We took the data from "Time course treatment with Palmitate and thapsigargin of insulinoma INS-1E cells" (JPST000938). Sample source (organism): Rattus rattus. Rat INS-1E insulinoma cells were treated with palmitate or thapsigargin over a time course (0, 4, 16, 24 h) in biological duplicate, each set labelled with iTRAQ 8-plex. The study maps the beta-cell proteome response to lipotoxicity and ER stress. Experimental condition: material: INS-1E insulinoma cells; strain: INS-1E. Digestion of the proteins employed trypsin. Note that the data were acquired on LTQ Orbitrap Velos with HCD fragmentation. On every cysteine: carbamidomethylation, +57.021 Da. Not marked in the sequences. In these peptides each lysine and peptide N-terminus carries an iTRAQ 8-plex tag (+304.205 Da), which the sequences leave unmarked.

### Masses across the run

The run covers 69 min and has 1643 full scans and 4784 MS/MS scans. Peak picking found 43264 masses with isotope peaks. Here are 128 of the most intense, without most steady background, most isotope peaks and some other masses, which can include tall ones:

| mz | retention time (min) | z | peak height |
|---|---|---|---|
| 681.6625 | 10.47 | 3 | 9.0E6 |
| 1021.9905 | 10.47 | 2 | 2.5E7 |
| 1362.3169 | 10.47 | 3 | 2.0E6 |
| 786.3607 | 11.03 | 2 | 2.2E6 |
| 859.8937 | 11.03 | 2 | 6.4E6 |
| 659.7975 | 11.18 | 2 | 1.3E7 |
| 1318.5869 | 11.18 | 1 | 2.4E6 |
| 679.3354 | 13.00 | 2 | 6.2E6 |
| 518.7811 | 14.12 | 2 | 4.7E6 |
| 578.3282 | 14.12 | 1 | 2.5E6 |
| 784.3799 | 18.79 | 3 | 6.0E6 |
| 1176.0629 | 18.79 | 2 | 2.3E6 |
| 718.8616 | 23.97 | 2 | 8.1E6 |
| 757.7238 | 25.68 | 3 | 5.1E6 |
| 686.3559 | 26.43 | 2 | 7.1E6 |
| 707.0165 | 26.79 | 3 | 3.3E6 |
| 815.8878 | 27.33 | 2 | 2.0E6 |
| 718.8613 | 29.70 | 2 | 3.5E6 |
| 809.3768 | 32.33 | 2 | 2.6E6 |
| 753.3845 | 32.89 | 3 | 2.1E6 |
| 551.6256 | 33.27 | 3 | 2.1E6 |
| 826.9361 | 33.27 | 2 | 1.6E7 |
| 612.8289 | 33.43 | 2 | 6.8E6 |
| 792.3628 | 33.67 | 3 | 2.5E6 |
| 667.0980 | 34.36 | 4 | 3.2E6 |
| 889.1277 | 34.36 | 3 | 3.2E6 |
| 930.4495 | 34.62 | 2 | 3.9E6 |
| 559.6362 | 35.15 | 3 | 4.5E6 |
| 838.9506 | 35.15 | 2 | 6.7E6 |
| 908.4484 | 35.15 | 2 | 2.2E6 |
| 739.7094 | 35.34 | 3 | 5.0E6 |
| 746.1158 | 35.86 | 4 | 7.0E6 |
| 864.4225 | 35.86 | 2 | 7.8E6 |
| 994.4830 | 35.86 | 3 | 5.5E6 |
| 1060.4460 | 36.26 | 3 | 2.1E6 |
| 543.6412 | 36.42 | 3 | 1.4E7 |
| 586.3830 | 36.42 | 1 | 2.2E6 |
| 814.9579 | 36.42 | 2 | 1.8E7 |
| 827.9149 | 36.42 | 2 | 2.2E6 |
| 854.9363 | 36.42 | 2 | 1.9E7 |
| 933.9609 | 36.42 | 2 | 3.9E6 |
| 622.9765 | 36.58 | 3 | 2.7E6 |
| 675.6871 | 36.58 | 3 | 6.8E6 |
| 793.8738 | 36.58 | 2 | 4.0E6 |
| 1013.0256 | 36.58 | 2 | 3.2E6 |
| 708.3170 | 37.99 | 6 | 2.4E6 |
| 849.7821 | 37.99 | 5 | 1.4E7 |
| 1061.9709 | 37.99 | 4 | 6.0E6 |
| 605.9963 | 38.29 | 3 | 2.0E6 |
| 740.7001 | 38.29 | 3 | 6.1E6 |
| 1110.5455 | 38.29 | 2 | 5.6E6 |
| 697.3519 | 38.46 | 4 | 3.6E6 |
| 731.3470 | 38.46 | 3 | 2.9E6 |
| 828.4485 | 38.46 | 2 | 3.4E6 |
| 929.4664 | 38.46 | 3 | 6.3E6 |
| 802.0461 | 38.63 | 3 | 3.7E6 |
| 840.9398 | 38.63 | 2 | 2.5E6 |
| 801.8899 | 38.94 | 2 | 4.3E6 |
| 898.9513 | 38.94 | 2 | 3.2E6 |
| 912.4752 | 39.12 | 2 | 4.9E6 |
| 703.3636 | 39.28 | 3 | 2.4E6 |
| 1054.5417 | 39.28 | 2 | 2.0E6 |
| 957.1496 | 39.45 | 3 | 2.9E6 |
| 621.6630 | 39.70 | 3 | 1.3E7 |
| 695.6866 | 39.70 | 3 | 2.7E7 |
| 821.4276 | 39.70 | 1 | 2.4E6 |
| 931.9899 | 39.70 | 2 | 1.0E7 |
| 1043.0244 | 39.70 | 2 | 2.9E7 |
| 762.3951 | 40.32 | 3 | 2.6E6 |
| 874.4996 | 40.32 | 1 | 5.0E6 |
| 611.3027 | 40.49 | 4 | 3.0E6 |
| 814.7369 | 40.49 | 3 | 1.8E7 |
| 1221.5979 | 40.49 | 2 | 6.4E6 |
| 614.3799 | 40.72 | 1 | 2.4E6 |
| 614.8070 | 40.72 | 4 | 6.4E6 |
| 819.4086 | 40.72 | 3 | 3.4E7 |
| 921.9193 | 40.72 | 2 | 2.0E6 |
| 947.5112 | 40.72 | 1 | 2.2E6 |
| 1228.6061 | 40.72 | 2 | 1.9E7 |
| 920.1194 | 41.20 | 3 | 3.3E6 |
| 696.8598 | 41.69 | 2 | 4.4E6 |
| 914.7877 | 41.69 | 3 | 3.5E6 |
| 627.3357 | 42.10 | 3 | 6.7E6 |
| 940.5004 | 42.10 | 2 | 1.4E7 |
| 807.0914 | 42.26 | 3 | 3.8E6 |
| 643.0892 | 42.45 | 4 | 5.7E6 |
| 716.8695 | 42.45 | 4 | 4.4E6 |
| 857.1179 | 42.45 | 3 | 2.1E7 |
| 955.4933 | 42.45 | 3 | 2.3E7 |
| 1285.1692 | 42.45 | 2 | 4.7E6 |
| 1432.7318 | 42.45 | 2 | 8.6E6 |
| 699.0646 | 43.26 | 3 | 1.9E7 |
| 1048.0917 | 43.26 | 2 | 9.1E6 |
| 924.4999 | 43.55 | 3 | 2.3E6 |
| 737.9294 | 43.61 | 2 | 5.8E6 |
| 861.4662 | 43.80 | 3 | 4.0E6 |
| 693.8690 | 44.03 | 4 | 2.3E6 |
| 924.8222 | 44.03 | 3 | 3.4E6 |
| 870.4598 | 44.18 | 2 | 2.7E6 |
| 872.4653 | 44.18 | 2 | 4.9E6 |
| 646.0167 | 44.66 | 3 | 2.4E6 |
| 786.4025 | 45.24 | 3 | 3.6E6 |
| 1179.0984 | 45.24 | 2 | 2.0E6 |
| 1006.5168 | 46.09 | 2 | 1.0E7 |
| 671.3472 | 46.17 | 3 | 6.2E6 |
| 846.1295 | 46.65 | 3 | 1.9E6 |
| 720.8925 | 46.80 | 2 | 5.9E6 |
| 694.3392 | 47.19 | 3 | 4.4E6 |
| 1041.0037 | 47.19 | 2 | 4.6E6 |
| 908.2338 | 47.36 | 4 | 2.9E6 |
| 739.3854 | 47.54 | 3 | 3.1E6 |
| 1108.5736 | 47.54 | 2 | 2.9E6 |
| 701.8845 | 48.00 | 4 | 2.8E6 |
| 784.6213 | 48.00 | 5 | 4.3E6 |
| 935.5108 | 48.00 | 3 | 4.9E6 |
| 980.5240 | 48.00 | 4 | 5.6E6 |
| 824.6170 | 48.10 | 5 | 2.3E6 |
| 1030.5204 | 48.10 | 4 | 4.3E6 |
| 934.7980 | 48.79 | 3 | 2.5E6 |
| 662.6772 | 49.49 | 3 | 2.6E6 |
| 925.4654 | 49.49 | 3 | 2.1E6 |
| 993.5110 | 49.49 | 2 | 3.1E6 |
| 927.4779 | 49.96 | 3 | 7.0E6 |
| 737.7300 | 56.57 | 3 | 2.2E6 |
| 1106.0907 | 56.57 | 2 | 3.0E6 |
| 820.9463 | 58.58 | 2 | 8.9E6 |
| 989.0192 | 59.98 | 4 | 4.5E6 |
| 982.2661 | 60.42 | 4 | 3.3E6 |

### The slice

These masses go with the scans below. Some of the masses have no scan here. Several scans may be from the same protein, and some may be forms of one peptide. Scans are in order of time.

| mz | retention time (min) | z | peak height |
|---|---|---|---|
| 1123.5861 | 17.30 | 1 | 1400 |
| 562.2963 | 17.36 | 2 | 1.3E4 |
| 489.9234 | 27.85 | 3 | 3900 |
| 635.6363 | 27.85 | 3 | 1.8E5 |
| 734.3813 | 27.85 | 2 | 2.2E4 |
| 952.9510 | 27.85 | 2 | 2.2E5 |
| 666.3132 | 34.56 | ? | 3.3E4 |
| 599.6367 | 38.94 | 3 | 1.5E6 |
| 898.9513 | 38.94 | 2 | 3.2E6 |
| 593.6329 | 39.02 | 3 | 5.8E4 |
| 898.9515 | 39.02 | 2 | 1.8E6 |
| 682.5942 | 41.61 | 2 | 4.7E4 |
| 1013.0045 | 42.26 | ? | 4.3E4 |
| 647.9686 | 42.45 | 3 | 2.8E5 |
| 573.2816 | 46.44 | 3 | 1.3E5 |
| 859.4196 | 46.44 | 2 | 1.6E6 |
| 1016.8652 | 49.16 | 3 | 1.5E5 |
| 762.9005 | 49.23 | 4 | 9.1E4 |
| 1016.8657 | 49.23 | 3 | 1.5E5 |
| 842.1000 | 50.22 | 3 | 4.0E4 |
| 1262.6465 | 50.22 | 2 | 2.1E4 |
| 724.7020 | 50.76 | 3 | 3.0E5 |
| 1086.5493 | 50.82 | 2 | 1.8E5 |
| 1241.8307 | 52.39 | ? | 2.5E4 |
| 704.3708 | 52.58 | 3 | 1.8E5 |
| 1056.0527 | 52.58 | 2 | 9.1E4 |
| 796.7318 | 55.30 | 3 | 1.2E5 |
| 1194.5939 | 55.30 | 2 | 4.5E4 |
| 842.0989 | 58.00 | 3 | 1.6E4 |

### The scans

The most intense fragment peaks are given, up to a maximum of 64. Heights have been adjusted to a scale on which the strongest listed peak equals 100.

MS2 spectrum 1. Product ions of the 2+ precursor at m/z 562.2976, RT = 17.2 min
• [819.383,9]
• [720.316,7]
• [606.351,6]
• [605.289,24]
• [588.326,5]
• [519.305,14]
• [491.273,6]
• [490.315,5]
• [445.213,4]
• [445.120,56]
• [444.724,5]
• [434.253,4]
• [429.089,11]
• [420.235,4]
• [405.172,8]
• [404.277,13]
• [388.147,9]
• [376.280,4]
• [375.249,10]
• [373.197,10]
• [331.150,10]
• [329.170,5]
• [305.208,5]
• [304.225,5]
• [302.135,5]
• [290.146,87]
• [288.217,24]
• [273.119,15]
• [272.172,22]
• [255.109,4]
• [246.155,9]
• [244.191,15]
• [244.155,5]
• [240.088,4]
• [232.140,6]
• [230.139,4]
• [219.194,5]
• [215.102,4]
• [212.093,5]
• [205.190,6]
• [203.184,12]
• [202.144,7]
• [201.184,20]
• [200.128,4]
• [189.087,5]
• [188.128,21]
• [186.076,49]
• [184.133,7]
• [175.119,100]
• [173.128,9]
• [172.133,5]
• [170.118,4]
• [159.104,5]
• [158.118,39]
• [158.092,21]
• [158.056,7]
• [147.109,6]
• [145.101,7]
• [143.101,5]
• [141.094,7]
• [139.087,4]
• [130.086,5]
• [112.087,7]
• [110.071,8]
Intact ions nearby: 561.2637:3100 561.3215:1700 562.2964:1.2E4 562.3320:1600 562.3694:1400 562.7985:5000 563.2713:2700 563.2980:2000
Fragment annotation:
112.09 imm R-NH3
158.09 y1-NH3
175.12 y1
273.12 y2-NH3
290.15 y2
305.21 intact tag
388.15 y3-NH3
404.28 b1
405.17 y3
519.31 b2
588.33 b3-H2O
605.29 y5
720.32 y6
Peptide call: VDSIDDR
Reliability: high, 99%
Protein: Spectrin beta chain (Sptbn1, A6JQC5, Rattus norvegicus)

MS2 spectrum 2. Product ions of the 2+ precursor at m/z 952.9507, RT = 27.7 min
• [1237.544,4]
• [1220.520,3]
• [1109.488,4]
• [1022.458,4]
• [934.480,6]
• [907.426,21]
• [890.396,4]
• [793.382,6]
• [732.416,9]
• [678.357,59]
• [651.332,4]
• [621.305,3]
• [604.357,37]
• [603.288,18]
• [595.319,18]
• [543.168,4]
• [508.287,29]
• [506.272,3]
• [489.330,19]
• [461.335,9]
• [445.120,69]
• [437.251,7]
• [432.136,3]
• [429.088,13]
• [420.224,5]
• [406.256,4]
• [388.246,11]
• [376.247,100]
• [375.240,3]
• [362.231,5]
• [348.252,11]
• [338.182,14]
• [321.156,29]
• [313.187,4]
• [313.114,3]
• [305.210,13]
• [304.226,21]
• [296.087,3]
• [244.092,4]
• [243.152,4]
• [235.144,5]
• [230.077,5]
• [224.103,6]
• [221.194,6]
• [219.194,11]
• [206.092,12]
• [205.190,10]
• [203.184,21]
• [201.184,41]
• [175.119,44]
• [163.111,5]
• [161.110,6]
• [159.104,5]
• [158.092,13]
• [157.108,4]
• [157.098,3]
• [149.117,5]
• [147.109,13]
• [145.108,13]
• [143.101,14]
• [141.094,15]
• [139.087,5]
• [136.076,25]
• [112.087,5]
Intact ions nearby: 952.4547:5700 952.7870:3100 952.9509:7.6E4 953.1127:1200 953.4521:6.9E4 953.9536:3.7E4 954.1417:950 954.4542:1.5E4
Fragment annotation:
112.09 imm R-NH3
136.08 imm Y
157.11 y1-H2O
158.09 y1-NH3
175.12 y1
230.08 internal-DN
244.09 internal-DQ
305.21 intact tag
321.16 y2-NH3
338.18 y2
348.25 a1
376.25 b1
420.22 y3-NH3
432.14 internal-SDND
437.25 y3
461.34 a2
489.33 b2
508.29 y4
595.32 y5
604.36 b3
678.36 y6-CH4SO
732.42 b4
793.38 y7-CH4SO
907.43 y8-CH4SO
934.48 b6
1022.46 y9-CH4SO
1109.49 y10-CH4SO
1237.54 y11-CH4SO
Peptide call: ALDQSDNDM(+15.99)SAVYR
Reliability: high, 99%
Protein: Cytokine-like nuclear factor N-PAC (Glyr1, Q5RKH0, Rattus norvegicus)

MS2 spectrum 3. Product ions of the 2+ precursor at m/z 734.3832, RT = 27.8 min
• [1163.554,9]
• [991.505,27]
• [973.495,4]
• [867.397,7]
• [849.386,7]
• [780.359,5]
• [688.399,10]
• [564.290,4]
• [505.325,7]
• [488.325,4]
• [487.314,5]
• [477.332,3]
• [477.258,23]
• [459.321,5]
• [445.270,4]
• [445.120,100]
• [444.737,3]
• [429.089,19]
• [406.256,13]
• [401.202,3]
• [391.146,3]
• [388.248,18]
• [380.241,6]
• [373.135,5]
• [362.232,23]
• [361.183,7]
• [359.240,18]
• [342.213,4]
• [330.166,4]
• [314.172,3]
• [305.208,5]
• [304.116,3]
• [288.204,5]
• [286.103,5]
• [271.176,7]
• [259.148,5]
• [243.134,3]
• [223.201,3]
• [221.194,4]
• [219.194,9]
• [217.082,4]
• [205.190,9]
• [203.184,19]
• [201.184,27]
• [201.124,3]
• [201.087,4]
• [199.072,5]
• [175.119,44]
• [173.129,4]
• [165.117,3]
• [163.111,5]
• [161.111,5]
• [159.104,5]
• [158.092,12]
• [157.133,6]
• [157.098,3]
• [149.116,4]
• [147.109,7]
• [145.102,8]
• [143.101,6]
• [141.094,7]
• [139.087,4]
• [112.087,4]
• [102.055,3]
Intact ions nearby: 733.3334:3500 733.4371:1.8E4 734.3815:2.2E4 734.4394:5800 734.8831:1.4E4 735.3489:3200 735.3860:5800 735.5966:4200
Fragment annotation:
102.06 imm E
112.09 imm R-NH3
158.09 y1-NH3
175.12 y1
271.18 y2-NH3
286.10 internal-SSE-H2O
288.20 y2
304.12 internal-SSE
305.21 intact tag
314.17 internal-IEA
330.17 internal-ESI
342.21 y3-NH3
359.24 y3
362.23 b1
391.15 internal-SSES
401.20 internal-SIEA
477.26 b2
564.29 b3
688.40 y6
780.36 b5
849.39 b6-H2O
867.40 b6
973.50 y9-H2O
991.51 y9
1163.55 b9-NH3
Peptide call: GN(+0.98)SSESIEAIR
Reliability: high, 99%
Protein: Dynamin-like GTPase OPA1, mitochondrial (Opa1, Q2TA68, Rattus norvegicus)

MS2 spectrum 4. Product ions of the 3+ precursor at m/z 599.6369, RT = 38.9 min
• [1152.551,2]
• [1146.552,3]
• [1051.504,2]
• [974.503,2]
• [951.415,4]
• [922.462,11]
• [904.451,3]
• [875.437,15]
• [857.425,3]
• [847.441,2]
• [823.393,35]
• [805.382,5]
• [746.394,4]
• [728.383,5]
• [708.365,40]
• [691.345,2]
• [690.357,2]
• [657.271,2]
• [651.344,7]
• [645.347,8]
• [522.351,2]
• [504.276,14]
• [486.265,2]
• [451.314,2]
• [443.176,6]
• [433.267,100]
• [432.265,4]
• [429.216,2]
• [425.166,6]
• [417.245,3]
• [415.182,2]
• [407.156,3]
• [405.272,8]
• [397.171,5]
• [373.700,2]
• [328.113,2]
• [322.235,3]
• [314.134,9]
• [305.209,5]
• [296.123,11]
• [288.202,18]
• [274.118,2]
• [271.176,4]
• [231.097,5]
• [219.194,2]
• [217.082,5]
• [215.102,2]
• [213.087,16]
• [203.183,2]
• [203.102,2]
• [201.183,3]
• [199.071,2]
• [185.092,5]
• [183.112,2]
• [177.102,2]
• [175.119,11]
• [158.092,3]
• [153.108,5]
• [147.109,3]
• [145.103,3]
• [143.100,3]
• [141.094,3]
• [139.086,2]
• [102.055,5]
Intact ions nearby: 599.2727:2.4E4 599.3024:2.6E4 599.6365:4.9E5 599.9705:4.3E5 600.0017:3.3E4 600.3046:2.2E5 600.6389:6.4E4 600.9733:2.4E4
Fragment annotation:
102.06 imm E
158.09 y1-NH3
175.12 y1
185.09 internal-PD-CO
199.07 internal-DT-H2O
203.10 internal-TE-CO
213.09 internal-PD
215.10 internal-VD
217.08 internal-DT
231.10 internal-TE
271.18 y2-NH3
288.20 y2
296.12 internal-PDT-H2O
305.21 intact tag
314.13 internal-PDT
405.27 a1
407.16 internal-DGFS
417.25 y3
433.27 b1
443.18 internal-PDTE
486.27 y4-H2O
504.28 y4
645.35 b3
651.34 y5
657.27 internal-PDTEVD
690.36 y6-H2O
691.35 y6-NH3
708.37 y6
728.38 b4-H2O
746.39 b4
805.38 y7-H2O
823.39 y7
847.44 a5
857.43 b5-H2O
875.44 b5
904.45 y8-H2O
922.46 y8
974.50 b6
1051.50 y9
1146.55 b8
1152.55 y10
Peptide call: QPDTEVDGFSELR
Reliability: high, 99%
Protein: Poly [ADP-ribose] polymerase 1 (Parp1, P27008, Rattus norvegicus)

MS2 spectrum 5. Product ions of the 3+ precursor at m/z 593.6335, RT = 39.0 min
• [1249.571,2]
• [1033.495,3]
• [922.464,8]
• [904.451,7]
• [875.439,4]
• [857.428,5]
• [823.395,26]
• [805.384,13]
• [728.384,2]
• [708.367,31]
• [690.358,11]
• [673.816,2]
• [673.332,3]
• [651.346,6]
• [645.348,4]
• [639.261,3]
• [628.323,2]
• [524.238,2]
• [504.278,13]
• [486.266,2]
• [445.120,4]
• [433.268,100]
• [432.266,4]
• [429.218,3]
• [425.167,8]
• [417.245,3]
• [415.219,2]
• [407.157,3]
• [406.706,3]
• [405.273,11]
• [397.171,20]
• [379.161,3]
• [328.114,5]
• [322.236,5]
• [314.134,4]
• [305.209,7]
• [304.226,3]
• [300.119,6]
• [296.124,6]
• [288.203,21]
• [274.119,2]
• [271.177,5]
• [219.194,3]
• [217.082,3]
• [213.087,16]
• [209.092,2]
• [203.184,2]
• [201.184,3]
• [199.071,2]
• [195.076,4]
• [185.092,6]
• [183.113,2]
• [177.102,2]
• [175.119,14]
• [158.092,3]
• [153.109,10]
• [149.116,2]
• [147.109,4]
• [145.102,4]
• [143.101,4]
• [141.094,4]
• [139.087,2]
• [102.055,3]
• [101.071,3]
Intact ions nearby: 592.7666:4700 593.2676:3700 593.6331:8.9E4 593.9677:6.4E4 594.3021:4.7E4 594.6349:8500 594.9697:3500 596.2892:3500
Fragment annotation:
101.07 imm Q
102.06 imm E
158.09 y1-NH3
175.12 y1
185.09 internal-PD-CO
199.07 internal-DT(-18.01)
213.09 internal-PD
217.08 internal-SE
271.18 y2-NH3
288.20 y2
296.12 internal-PDT(-18.01)
305.21 intact tag
328.11 internal-DT(-18.01)E
405.27 a1
407.16 internal-DGFS
417.25 y3
425.17 internal-PDT(-18.01)E
433.27 b1
486.27 y4-H2O
504.28 y4
524.24 internal-PDT(-18.01)EV
628.32 b3-NH3
639.26 internal-PDT(-18.01)EVD
645.35 b3
651.35 y5
673.82 y12++
690.36 y6-H2O
708.37 y6
728.38 b4
805.38 y7-H2O
823.40 y7
857.43 b5
904.45 y8-H2O
922.46 y8
1033.50 y9-H2O
1249.57 y11
Peptide call: QPDT(-18.01)EVDGFSELR
Reliability: low, 40%
Also possible: QPDTE(-18.01)VDGFSELR, very low, 30%; QPDTEVD(-18.01)GFSELR, very low, 20%
The peaks do not settle the modification site.
Protein: Poly [ADP-ribose] polymerase 1 (Parp1, P27008, Rattus norvegicus)

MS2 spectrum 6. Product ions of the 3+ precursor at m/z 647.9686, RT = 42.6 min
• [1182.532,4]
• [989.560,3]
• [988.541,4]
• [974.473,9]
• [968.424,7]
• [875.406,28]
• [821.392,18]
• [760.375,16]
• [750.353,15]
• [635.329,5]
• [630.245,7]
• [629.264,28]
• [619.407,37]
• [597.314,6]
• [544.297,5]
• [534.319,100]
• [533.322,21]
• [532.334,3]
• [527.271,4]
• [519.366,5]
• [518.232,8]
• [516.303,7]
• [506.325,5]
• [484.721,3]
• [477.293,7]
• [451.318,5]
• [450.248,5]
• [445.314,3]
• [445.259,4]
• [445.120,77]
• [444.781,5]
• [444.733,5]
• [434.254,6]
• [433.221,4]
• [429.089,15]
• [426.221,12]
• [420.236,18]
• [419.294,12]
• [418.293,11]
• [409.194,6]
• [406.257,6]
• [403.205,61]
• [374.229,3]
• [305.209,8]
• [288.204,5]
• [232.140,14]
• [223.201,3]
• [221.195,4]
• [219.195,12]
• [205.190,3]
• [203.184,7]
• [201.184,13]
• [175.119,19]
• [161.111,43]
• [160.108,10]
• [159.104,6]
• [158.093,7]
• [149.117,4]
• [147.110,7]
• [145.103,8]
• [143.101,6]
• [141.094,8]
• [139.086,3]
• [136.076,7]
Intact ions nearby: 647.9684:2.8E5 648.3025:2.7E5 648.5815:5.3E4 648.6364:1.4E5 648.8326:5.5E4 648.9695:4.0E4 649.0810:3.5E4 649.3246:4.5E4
Fragment annotation:
136.08 imm Y
158.09 y1-NH3
175.12 y1
305.21 intact tag
433.22 y3-NH3
450.25 y3
597.31 y4
635.33 b3
750.35 b4
760.38 y5
821.39 b5
875.41 y6
968.42 b6
974.47 y7
1182.53 b8
Peptide call: SQDDAM(+15.99)VDYFFQR
Reliability: high, 99%
Protein: Pumilio homolog 1 (Pum1, A6ISP6, Rattus norvegicus)

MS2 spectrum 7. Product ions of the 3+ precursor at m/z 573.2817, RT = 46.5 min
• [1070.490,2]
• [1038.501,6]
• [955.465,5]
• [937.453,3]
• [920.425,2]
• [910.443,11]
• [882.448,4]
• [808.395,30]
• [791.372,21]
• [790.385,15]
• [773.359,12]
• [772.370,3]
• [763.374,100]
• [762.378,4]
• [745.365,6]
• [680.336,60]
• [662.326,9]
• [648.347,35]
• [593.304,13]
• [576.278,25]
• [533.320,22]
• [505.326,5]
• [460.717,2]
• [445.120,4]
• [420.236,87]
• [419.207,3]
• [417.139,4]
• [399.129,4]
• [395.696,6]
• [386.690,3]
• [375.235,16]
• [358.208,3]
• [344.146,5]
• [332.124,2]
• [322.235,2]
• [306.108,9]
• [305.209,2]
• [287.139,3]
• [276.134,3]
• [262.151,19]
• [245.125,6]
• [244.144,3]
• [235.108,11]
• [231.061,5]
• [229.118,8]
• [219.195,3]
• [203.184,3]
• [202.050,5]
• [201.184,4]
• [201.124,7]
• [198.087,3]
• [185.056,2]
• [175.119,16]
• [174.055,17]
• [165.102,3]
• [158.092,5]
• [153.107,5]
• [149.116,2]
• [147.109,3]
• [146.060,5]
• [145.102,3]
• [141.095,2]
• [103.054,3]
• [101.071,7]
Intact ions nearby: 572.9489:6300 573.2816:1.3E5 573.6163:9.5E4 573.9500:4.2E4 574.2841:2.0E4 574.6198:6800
Fragment annotation:
101.07 imm Q
158.09 y1-NH3
175.12 y1
201.12 internal-LS
229.12 internal-LD
231.06 internal-DD
244.14 y2-H2O
245.13 y2-NH3
262.15 y2
276.13 internal-FQ
305.21 intact tag
306.11 internal-SW(+31.99)
344.15 internal-LDD
358.21 y3-NH3
375.24 y3
395.70 y6-H2O++
420.24 b1
505.33 a2
533.32 b2
576.28 y4-NH3
593.30 y4
648.35 b3
662.33 y5-H2O
680.34 y5
745.37 b4-H2O
763.37 b4
790.39 y6-H2O
791.37 y6-NH3
808.40 y6
882.45 a5
910.44 b5
937.45 y7-H2O
955.47 y7
1038.50 b6
1070.49 y8
Peptide call: DLDDFQSW(+31.99)LSR
Reliability: fairly high, 90%
Protein: Spectrin beta chain (Sptbn1, A6JQC5, Rattus norvegicus)

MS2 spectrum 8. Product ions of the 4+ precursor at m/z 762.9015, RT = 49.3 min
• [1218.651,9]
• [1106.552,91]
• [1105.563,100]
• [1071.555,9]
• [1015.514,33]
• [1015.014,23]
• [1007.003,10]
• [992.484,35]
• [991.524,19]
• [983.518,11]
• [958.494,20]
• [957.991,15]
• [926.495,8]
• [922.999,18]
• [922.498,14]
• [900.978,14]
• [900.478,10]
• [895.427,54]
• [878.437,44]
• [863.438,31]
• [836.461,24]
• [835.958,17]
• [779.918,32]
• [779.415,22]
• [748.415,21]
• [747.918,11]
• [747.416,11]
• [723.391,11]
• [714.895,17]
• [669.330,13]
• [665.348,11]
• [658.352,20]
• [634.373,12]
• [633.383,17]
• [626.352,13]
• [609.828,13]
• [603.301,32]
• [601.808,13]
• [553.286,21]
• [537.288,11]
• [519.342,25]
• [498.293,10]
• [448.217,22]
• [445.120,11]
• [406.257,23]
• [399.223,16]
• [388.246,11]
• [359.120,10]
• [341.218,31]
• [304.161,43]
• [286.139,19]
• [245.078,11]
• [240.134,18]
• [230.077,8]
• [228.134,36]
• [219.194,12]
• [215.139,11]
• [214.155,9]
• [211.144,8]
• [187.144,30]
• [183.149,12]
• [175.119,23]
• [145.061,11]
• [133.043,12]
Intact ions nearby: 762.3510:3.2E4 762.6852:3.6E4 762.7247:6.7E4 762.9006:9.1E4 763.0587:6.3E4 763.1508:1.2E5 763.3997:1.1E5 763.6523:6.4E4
Fragment annotation:
175.12 y1
183.15 internal-LP-CO
211.14 internal-LP
228.13 internal-LN
230.08 internal-ND
245.08 internal-DE
286.14 internal-DGL
304.16 y2
341.22 internal-LVQ
359.12 internal-DEN
399.22 internal-DGLL
406.26 b1
448.22 y7++
519.34 b2
553.29 y9++
609.83 y10++
633.38 b3
665.35 y11-NH3++
669.33 y5
723.39 y12++
748.42 b4
863.44 b5
895.43 y7
922.50 y16++
923.00 y16++ isotope
992.48 b6
1105.56 y9
1106.55 y9 isotope
1218.65 y10
Peptide call: TLNDDENVDGLLVQLPLPEHIDER
Reliability: high, 99%
Protein: methenyltetrahydrofolate cyclohydrolase (Mthfd2, A0A8I6GID3, Rattus norvegicus)

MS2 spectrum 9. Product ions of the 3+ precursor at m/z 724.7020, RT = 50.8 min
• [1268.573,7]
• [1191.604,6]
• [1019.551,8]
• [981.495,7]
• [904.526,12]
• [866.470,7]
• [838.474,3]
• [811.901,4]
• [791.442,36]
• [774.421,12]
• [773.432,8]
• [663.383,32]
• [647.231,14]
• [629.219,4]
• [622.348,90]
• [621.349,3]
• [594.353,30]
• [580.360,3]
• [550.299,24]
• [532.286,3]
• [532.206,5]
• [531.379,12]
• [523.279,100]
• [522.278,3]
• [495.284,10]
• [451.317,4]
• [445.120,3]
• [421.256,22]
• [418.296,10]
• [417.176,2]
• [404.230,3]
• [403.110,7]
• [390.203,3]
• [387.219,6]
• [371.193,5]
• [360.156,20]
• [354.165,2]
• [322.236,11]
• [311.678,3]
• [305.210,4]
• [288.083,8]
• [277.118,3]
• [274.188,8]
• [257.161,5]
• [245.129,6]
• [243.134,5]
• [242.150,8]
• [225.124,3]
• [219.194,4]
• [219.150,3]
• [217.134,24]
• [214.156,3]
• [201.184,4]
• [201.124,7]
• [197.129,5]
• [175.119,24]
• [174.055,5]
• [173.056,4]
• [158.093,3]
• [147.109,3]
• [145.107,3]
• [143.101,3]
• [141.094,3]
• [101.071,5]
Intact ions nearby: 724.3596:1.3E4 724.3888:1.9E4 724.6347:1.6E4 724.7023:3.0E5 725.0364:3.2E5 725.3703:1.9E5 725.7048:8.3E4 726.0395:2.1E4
Fragment annotation:
101.07 imm Q
158.09 y1-NH3
173.06 internal-DG
175.12 y1
197.13 internal-VP
214.16 internal-IQ-CO
217.13 internal-PF-CO
225.12 internal-LE-H2O
242.15 internal-IQ
243.13 internal-LE
245.13 internal-PF
257.16 y2-NH3
274.19 y2
277.12 internal-EF
288.08 internal-DGD
305.21 intact tag
360.16 internal-PFD
371.19 internal-QLE
387.22 y6-H2O++
390.20 internal-LEF
403.11 internal-DGDD
404.23 y3-NH3
417.18 internal-PFDG
421.26 y3
495.28 a1
523.28 b1
532.21 internal-PFDGD
532.29 y4-H2O
550.30 y4
594.35 a2
622.35 b2
647.23 internal-PFDGDD
663.38 y5
773.43 y6-H2O
774.42 y6-NH3
791.44 y6
838.47 a4
866.47 b4
904.53 y7
981.50 b5
1019.55 y8
1191.60 y10
1268.57 b8
Peptide call: W(+31.99)VPFDGDDIQLEFVR
Reliability: fairly high, 90%
Protein: Dolichyl-diphosphooligosaccharide--protein glycosyltransferase 48 kDa subunit (Ddost, Q641Y0, Rattus norvegicus)

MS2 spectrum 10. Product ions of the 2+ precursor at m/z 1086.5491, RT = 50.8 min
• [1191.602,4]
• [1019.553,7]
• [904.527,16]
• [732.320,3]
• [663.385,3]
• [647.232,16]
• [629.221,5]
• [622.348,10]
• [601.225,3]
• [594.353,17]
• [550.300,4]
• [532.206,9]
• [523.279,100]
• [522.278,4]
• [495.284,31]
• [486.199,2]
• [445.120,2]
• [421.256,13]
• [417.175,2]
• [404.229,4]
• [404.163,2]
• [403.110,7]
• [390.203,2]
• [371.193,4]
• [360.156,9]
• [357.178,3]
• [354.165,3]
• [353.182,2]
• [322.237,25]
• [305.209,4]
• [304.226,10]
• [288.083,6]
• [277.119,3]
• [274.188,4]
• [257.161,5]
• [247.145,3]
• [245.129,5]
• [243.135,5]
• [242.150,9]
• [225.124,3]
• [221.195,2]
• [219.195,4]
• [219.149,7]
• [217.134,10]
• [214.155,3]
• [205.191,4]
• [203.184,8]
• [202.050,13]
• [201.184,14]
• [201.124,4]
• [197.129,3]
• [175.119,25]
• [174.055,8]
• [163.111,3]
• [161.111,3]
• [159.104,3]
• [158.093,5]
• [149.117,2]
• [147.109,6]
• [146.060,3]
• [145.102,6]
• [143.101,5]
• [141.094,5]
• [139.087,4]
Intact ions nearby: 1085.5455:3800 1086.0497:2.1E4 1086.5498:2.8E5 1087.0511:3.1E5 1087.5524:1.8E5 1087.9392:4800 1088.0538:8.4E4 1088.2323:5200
The same neutral mass as scan 9, in a different charge state and at about the same time. The peaks in common include scan 9's y1, y2, y3, y4, y5, y7, y8 and y10.
Fragment annotation:
158.09 y1-NH3
175.12 y1
197.13 internal-VP
214.16 internal-IQ-CO
217.13 internal-PF-CO
219.15 internal-FV-CO
225.12 internal-LE-H2O
242.15 internal-IQ
243.14 internal-LE
245.13 internal-PF
247.15 internal-FV
257.16 y2-NH3
274.19 y2
277.12 internal-EF
288.08 internal-DGD
305.21 intact tag
353.18 internal-QLE-H2O
357.18 internal-DIQ
360.16 internal-PFD
371.19 internal-QLE
390.20 internal-LEF
403.11 internal-DGDD
404.23 y3-NH3
417.18 internal-PFDG
421.26 y3
495.28 a1
523.28 b1
532.21 internal-PFDGD
550.30 y4
594.35 a2
622.35 b2
647.23 internal-PFDGDD
663.39 y5
904.53 y7
1019.55 y8
1191.60 y10
Peptide call: W(+31.99)VPFDGDDIQLEFVR
Reliability: fairly high, 90%
Protein: Dolichyl-diphosphooligosaccharide--protein glycosyltransferase 48 kDa subunit (Ddost, Q641Y0, Rattus norvegicus)

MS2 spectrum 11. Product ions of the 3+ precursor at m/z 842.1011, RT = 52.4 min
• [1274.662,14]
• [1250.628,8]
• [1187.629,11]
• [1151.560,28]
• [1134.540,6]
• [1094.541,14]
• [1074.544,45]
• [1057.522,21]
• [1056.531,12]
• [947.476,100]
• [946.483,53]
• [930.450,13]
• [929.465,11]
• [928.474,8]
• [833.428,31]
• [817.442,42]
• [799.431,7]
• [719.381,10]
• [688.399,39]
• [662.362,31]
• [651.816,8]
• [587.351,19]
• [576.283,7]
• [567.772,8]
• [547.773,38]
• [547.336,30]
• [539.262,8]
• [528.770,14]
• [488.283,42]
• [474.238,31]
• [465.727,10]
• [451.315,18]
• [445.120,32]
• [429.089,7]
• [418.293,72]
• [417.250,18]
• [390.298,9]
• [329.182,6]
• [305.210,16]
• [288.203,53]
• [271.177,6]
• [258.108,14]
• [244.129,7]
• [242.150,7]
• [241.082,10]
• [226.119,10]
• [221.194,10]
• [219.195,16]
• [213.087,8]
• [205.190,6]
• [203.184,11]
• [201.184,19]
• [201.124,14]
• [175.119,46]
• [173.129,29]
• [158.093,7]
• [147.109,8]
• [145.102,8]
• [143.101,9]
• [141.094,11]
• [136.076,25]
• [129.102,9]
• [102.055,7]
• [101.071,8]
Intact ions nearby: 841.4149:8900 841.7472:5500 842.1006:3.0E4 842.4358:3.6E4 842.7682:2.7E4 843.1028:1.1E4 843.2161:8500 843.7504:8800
Fragment annotation:
101.07 imm Q
102.06 imm E
158.09 y1-NH3
173.13 internal-SI-CO
175.12 y1
201.12 internal-SI
226.12 internal-GVS-H2O
242.15 internal-IQ
244.13 internal-GVS
258.11 internal-QE
271.18 y2-NH3
288.20 y2
305.21 intact tag
329.18 internal-SIQ
390.30 a1
417.25 y3
418.29 b1
488.28 y4
528.77 y9-H2O++
547.34 b2
587.35 y5
662.36 b3
688.40 y6
719.38 b4
799.43 y7-H2O
817.44 y7
833.43 b5
928.47 y8-H2O
929.47 b6-H2O
930.45 b6-NH3
946.48 y8
947.48 b6
1056.53 y9-H2O
1057.52 y9-NH3
1074.54 y9
1094.54 b7
1134.54 b8-NH3
1151.56 b8
1187.63 y10
1250.63 b9
1274.66 y11
Peptide call: IEDGNNFGVSIQEETVAELR
Reliability: high, 99%
Protein: Proteasome activator complex subunit 3 (Psme3, F7EVD4, Rattus norvegicus)

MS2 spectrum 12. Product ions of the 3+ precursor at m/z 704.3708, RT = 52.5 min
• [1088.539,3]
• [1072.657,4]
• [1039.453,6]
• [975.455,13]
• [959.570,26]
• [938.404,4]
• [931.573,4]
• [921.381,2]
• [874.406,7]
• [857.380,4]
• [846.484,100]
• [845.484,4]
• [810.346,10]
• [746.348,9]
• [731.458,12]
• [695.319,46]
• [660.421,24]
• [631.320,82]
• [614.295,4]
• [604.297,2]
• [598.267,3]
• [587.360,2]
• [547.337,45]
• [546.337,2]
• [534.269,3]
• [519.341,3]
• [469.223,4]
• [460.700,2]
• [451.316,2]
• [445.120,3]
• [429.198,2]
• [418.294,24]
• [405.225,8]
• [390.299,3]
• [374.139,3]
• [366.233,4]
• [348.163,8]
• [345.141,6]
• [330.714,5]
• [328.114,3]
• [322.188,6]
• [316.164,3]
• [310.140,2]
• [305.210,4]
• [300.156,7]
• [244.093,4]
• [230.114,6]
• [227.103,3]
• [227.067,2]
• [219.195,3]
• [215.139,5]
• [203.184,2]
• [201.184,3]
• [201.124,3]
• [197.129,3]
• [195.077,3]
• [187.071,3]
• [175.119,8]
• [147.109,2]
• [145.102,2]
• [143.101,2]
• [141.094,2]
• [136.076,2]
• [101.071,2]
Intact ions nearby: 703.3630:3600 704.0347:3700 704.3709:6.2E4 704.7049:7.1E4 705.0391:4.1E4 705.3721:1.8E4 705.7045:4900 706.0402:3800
Fragment annotation:
101.07 imm Q
175.12 y1
187.07 internal-AD
197.13 internal-LT-H2O
215.14 internal-LT
227.10 internal-PE
230.11 internal-TQ
244.09 internal-QD
300.16 internal-LAD
305.21 intact tag
316.16 y5-CH4SO++
322.19 y2
345.14 internal-TQD
348.16 y5++
374.14 internal-PEM(+15.99)
390.30 a1
405.23 y3-CH4SO
418.29 b1
429.20 internal-ELAD
460.70 y7-H2O++
469.22 y3
519.34 a2
534.27 y4-CH4SO
547.34 b2
598.27 y4
631.32 y5-CH4SO
660.42 b3
695.32 y5
731.46 b4
746.35 y6-CH4SO
810.35 y6
846.48 b5
874.41 y7-CH4SO
921.38 y7-NH3
931.57 a6
938.40 y7
959.57 b6
975.46 y8-CH4SO
1039.45 y8
1072.66 b7
1088.54 y9-CH4SO
Peptide call: LELADLLTQDPEM(+15.99)FR
Reliability: high, 99%
Protein: Ubiquitin/ISG15-conjugating enzyme E2 L6 (Ube2l6, Q4V8J2, Rattus norvegicus)

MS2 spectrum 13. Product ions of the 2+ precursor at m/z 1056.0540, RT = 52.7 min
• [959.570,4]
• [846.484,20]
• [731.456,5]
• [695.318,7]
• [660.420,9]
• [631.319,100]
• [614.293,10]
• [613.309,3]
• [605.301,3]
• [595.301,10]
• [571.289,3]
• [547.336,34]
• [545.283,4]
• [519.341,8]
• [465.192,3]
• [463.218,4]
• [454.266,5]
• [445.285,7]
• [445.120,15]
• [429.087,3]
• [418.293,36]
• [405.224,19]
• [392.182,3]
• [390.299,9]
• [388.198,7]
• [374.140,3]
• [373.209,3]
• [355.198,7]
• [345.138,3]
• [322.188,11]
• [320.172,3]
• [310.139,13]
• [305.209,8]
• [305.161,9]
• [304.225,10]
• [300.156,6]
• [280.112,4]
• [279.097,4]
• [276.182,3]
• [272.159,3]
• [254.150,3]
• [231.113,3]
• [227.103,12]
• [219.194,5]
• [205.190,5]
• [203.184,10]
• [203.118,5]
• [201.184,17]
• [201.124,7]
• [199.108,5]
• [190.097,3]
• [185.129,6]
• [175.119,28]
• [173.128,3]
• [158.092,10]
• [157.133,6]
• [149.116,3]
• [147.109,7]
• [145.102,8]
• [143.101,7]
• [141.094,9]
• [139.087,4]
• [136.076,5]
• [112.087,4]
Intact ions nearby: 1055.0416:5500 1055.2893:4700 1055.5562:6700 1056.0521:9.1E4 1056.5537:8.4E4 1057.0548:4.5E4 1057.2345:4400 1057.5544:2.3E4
Same neutral mass as scan 12, at another charge and at about the same time. Shared peaks include scan 12's b2, b3, b4, b5, b6, y1, y2 and y5.
Fragment annotation:
112.09 imm R-NH3
158.09 y1-NH3
175.12 y1
300.16 internal-LAD
305.16 y2-NH3
305.21 intact tag
322.19 y2
345.14 internal-TQD
374.14 internal-PEM(+15.99)
390.30 a1
405.22 y3-CH4SO
418.29 b1
519.34 a2
547.34 b2
631.32 y5-CH4SO
660.42 b3
695.32 y5
731.46 b4
846.48 b5
959.57 b6
Peptide call: LELADLLTQDPEM(+15.99)FR
Reliability: high, 99%
Protein: Ubiquitin/ISG15-conjugating enzyme E2 L6 (Ube2l6, Q4V8J2, Rattus norvegicus)

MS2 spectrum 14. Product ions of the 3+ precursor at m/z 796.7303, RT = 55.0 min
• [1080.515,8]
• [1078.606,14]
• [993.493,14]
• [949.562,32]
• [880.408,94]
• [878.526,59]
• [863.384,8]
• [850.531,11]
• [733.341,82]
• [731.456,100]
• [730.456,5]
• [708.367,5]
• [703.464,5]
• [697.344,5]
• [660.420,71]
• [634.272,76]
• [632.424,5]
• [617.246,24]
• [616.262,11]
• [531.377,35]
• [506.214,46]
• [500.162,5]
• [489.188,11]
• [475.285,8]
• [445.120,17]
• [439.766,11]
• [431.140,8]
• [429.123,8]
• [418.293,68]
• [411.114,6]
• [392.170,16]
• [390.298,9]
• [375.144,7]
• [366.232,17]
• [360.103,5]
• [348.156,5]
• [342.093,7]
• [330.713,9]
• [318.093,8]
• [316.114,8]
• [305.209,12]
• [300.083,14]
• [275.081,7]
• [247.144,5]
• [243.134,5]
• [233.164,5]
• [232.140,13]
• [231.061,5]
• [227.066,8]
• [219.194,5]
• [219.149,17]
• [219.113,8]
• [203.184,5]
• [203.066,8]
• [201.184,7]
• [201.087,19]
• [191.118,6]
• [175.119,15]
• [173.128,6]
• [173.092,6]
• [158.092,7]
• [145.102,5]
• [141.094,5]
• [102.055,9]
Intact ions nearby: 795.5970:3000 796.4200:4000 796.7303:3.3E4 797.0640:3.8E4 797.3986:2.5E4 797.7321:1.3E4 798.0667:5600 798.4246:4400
Fragment annotation:
102.06 imm E
158.09 y1-NH3
173.09 internal-EA-CO
175.12 y1
191.12 internal-AF-CO
201.09 internal-EA
203.07 internal-DS
219.11 internal-AF
219.15 internal-FV-CO
231.06 internal-DD
232.14 y2
243.13 internal-LE
247.14 internal-FV
275.08 internal-NC
300.08 internal-DDS-H2O
305.21 intact tag
316.11 internal-AED
318.09 internal-DDS
342.09 internal-EDD-H2O
348.16 internal-EAF
360.10 internal-EDD
375.14 y3-NH3
390.30 a1
392.17 y3
418.29 b1
431.14 internal-AEDD
489.19 y4-NH3
506.21 y4
531.38 b2
617.25 y5-NH3
632.42 a3
634.27 y5
660.42 b3
703.46 a4
731.46 b4
733.34 y6
850.53 a5
863.38 y7-NH3
878.53 b5
880.41 y7
949.56 b6
993.49 y8
1078.61 b7
1080.52 y9
Peptide call: ILEAFAEDDSLFVQNCGR
Reliability: high, 99%
Protein: Phosphatidylinositol 3,4,5-trisphosphate-dependent Rac exchanger 1 protein (Prex1, A0A8I6GLR6, Rattus norvegicus)

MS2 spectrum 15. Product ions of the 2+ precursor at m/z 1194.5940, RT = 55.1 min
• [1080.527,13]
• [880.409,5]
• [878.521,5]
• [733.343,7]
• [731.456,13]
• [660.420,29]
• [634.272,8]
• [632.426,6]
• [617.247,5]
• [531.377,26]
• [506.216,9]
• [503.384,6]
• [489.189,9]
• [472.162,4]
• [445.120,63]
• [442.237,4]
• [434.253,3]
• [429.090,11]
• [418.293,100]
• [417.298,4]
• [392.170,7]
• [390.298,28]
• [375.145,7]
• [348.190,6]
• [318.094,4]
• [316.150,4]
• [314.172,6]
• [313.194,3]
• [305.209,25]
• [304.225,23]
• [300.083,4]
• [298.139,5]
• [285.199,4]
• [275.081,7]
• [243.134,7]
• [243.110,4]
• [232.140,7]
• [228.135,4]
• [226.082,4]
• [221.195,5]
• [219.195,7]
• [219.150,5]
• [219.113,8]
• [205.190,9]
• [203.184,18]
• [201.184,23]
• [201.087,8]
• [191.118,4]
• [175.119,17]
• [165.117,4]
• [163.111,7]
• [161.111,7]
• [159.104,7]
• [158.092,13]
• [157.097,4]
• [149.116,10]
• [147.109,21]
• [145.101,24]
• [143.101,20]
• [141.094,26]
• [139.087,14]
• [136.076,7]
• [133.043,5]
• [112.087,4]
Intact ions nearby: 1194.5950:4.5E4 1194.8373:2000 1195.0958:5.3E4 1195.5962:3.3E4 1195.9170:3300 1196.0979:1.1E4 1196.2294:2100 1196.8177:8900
Same neutral mass as scan 14, at another charge and at about the same time. Recurring here: scan 14's y1, y2, y3, y4, y5, y6, y7 and y9.
Fragment annotation:
112.09 imm R-NH3
133.04 imm C(cam)
158.09 y1-NH3
175.12 y1
191.12 internal-AF-CO
201.09 internal-EA
219.11 internal-AF
228.14 internal-VQ
232.14 y2
243.11 internal-QN
243.13 internal-LE
275.08 internal-NC
298.14 internal-DSL-H2O
300.08 internal-DDS-H2O
305.21 intact tag
314.17 internal-LEA
316.15 internal-DSL
318.09 internal-DDS
348.19 internal-SLF
375.15 y3-NH3
390.30 a1
392.17 y3
418.29 b1
489.19 y4-NH3
503.38 a2
506.22 y4
531.38 b2
617.25 y5-NH3
632.43 a3
634.27 y5
660.42 b3
731.46 b4
733.34 y6
878.52 b5
880.41 y7
1080.53 y9
Peptide call: ILEAFAEDDSLFVQNCGR
Reliability: high, 99%
Protein: Phosphatidylinositol 3,4,5-trisphosphate-dependent Rac exchanger 1 protein (Prex1, A0A8I6GLR6, Rattus norvegicus)

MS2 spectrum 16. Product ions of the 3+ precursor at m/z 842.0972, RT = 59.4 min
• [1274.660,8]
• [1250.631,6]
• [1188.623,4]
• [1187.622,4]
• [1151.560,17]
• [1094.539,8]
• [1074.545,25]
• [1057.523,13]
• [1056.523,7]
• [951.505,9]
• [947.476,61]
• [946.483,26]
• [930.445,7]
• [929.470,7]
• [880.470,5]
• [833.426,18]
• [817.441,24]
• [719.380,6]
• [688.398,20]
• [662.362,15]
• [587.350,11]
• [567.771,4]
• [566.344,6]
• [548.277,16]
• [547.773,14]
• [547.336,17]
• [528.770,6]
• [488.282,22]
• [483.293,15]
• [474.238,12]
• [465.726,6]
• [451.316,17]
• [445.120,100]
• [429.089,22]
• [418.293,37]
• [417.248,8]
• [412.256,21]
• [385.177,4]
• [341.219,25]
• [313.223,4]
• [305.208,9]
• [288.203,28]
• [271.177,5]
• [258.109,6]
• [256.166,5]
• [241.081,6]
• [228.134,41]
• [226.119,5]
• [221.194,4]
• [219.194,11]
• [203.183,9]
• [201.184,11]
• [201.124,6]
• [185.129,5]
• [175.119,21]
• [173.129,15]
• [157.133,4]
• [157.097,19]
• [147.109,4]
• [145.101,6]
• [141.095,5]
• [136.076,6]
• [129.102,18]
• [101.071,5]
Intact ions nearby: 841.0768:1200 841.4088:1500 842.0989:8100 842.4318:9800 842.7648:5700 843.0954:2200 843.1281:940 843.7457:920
The same precursor as scan 11, but 7 min later. Shared peaks include scan 11's y4, y5, y6, y7, y8, y9, y10 and y11.
Fragment annotation:
101.07 imm Q
129.10 internal-GV-CO
157.10 internal-GV
173.13 internal-SI-CO
175.12 y1
201.12 internal-SI
258.11 internal-QE
271.18 y2-NH3
288.20 y2
305.21 intact tag
417.25 y3
418.29 b1
488.28 y4
528.77 y9-H2O++
547.34 b2
587.35 y5
662.36 b3
688.40 y6
719.38 b4
817.44 y7
833.43 b5
929.47 b6-H2O
930.45 b6-NH3
946.48 y8
947.48 b6
1056.52 y9-H2O
1057.52 y9-NH3
1074.55 y9
1094.54 b7
1151.56 b8
1187.62 y10
1188.62 y10 isotope
1250.63 b9
1274.66 y11
Peptide call: IEDGNNFGVSIQEETVAELR
Reliability: high, 99%
Protein: Proteasome activator complex subunit 3 (Psme3, F7EVD4, Rattus norvegicus)

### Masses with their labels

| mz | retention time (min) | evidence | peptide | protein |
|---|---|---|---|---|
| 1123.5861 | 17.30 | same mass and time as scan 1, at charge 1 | VDSIDDR | Sptbn1 |
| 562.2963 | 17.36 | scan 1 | VDSIDDR | Sptbn1 |
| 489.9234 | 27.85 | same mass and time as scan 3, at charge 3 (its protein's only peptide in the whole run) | GN(+0.98)SSESIEAIR | Opa1 (rests on one peptide) |
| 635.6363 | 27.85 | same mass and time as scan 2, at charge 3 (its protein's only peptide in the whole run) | ALDQSDNDM(+15.99)SAVYR | Glyr1 (rests on one peptide) |
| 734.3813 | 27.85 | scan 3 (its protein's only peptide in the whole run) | GN(+0.98)SSESIEAIR | Opa1 (rests on one peptide) |
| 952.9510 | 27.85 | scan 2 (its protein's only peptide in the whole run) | ALDQSDNDM(+15.99)SAVYR | Glyr1 (rests on one peptide) |
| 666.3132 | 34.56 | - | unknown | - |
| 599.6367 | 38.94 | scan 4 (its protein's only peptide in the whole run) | QPDTEVDGFSELR | Parp1 (rests on one peptide) |
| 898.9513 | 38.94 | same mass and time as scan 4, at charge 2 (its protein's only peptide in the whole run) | QPDTEVDGFSELR | Parp1 (rests on one peptide) |
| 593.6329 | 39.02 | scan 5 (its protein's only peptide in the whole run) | QPDT(-18.01)EVDGFSELR (site uncertain) | Parp1 (rests on one peptide) |
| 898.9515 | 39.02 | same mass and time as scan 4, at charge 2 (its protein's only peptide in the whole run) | QPDTEVDGFSELR | Parp1 (rests on one peptide) |
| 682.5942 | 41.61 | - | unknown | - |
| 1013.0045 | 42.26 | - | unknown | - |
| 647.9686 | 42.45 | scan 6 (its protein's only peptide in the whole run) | SQDDAM(+15.99)VDYFFQR | Pum1 (rests on one peptide) |
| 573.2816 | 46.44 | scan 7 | DLDDFQSW(+31.99)LSR | Sptbn1 |
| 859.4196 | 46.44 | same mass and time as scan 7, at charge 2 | DLDDFQSW(+31.99)LSR | Sptbn1 |
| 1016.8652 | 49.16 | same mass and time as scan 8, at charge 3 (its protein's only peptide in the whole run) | TLNDDENVDGLLVQLPLPEHIDER | Mthfd2 (rests on one peptide) |
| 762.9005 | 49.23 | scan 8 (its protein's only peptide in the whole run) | TLNDDENVDGLLVQLPLPEHIDER | Mthfd2 (rests on one peptide) |
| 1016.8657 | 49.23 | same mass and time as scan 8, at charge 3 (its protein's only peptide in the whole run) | TLNDDENVDGLLVQLPLPEHIDER | Mthfd2 (rests on one peptide) |
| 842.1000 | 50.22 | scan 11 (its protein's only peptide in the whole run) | IEDGNNFGVSIQEETVAELR | Psme3 (rests on one peptide) |
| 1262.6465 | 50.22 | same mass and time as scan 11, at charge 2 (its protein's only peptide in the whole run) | IEDGNNFGVSIQEETVAELR | Psme3 (rests on one peptide) |
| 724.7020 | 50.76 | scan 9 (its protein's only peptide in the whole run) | W(+31.99)VPFDGDDIQLEFVR | Ddost (rests on one peptide) |
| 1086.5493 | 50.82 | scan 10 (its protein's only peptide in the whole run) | W(+31.99)VPFDGDDIQLEFVR | Ddost (rests on one peptide) |
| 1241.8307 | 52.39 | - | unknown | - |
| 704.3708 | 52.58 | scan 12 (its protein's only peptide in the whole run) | LELADLLTQDPEM(+15.99)FR | Ube2l6 (rests on one peptide) |
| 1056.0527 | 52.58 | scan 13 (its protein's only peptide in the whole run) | LELADLLTQDPEM(+15.99)FR | Ube2l6 (rests on one peptide) |
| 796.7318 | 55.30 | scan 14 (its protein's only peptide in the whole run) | ILEAFAEDDSLFVQNCGR | Prex1 (rests on one peptide) |
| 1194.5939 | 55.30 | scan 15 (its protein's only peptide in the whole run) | ILEAFAEDDSLFVQNCGR | Prex1 (rests on one peptide) |
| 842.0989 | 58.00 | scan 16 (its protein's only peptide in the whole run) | IEDGNNFGVSIQEETVAELR | Psme3 (rests on one peptide) |

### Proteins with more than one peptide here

- Scans 1 and 7: 2 peptides of Spectrin beta chain (Sptbn1, A6JQC5, Rattus norvegicus). These scans cover residues 1070-1080 and 1250-1256 of its 2363 residues.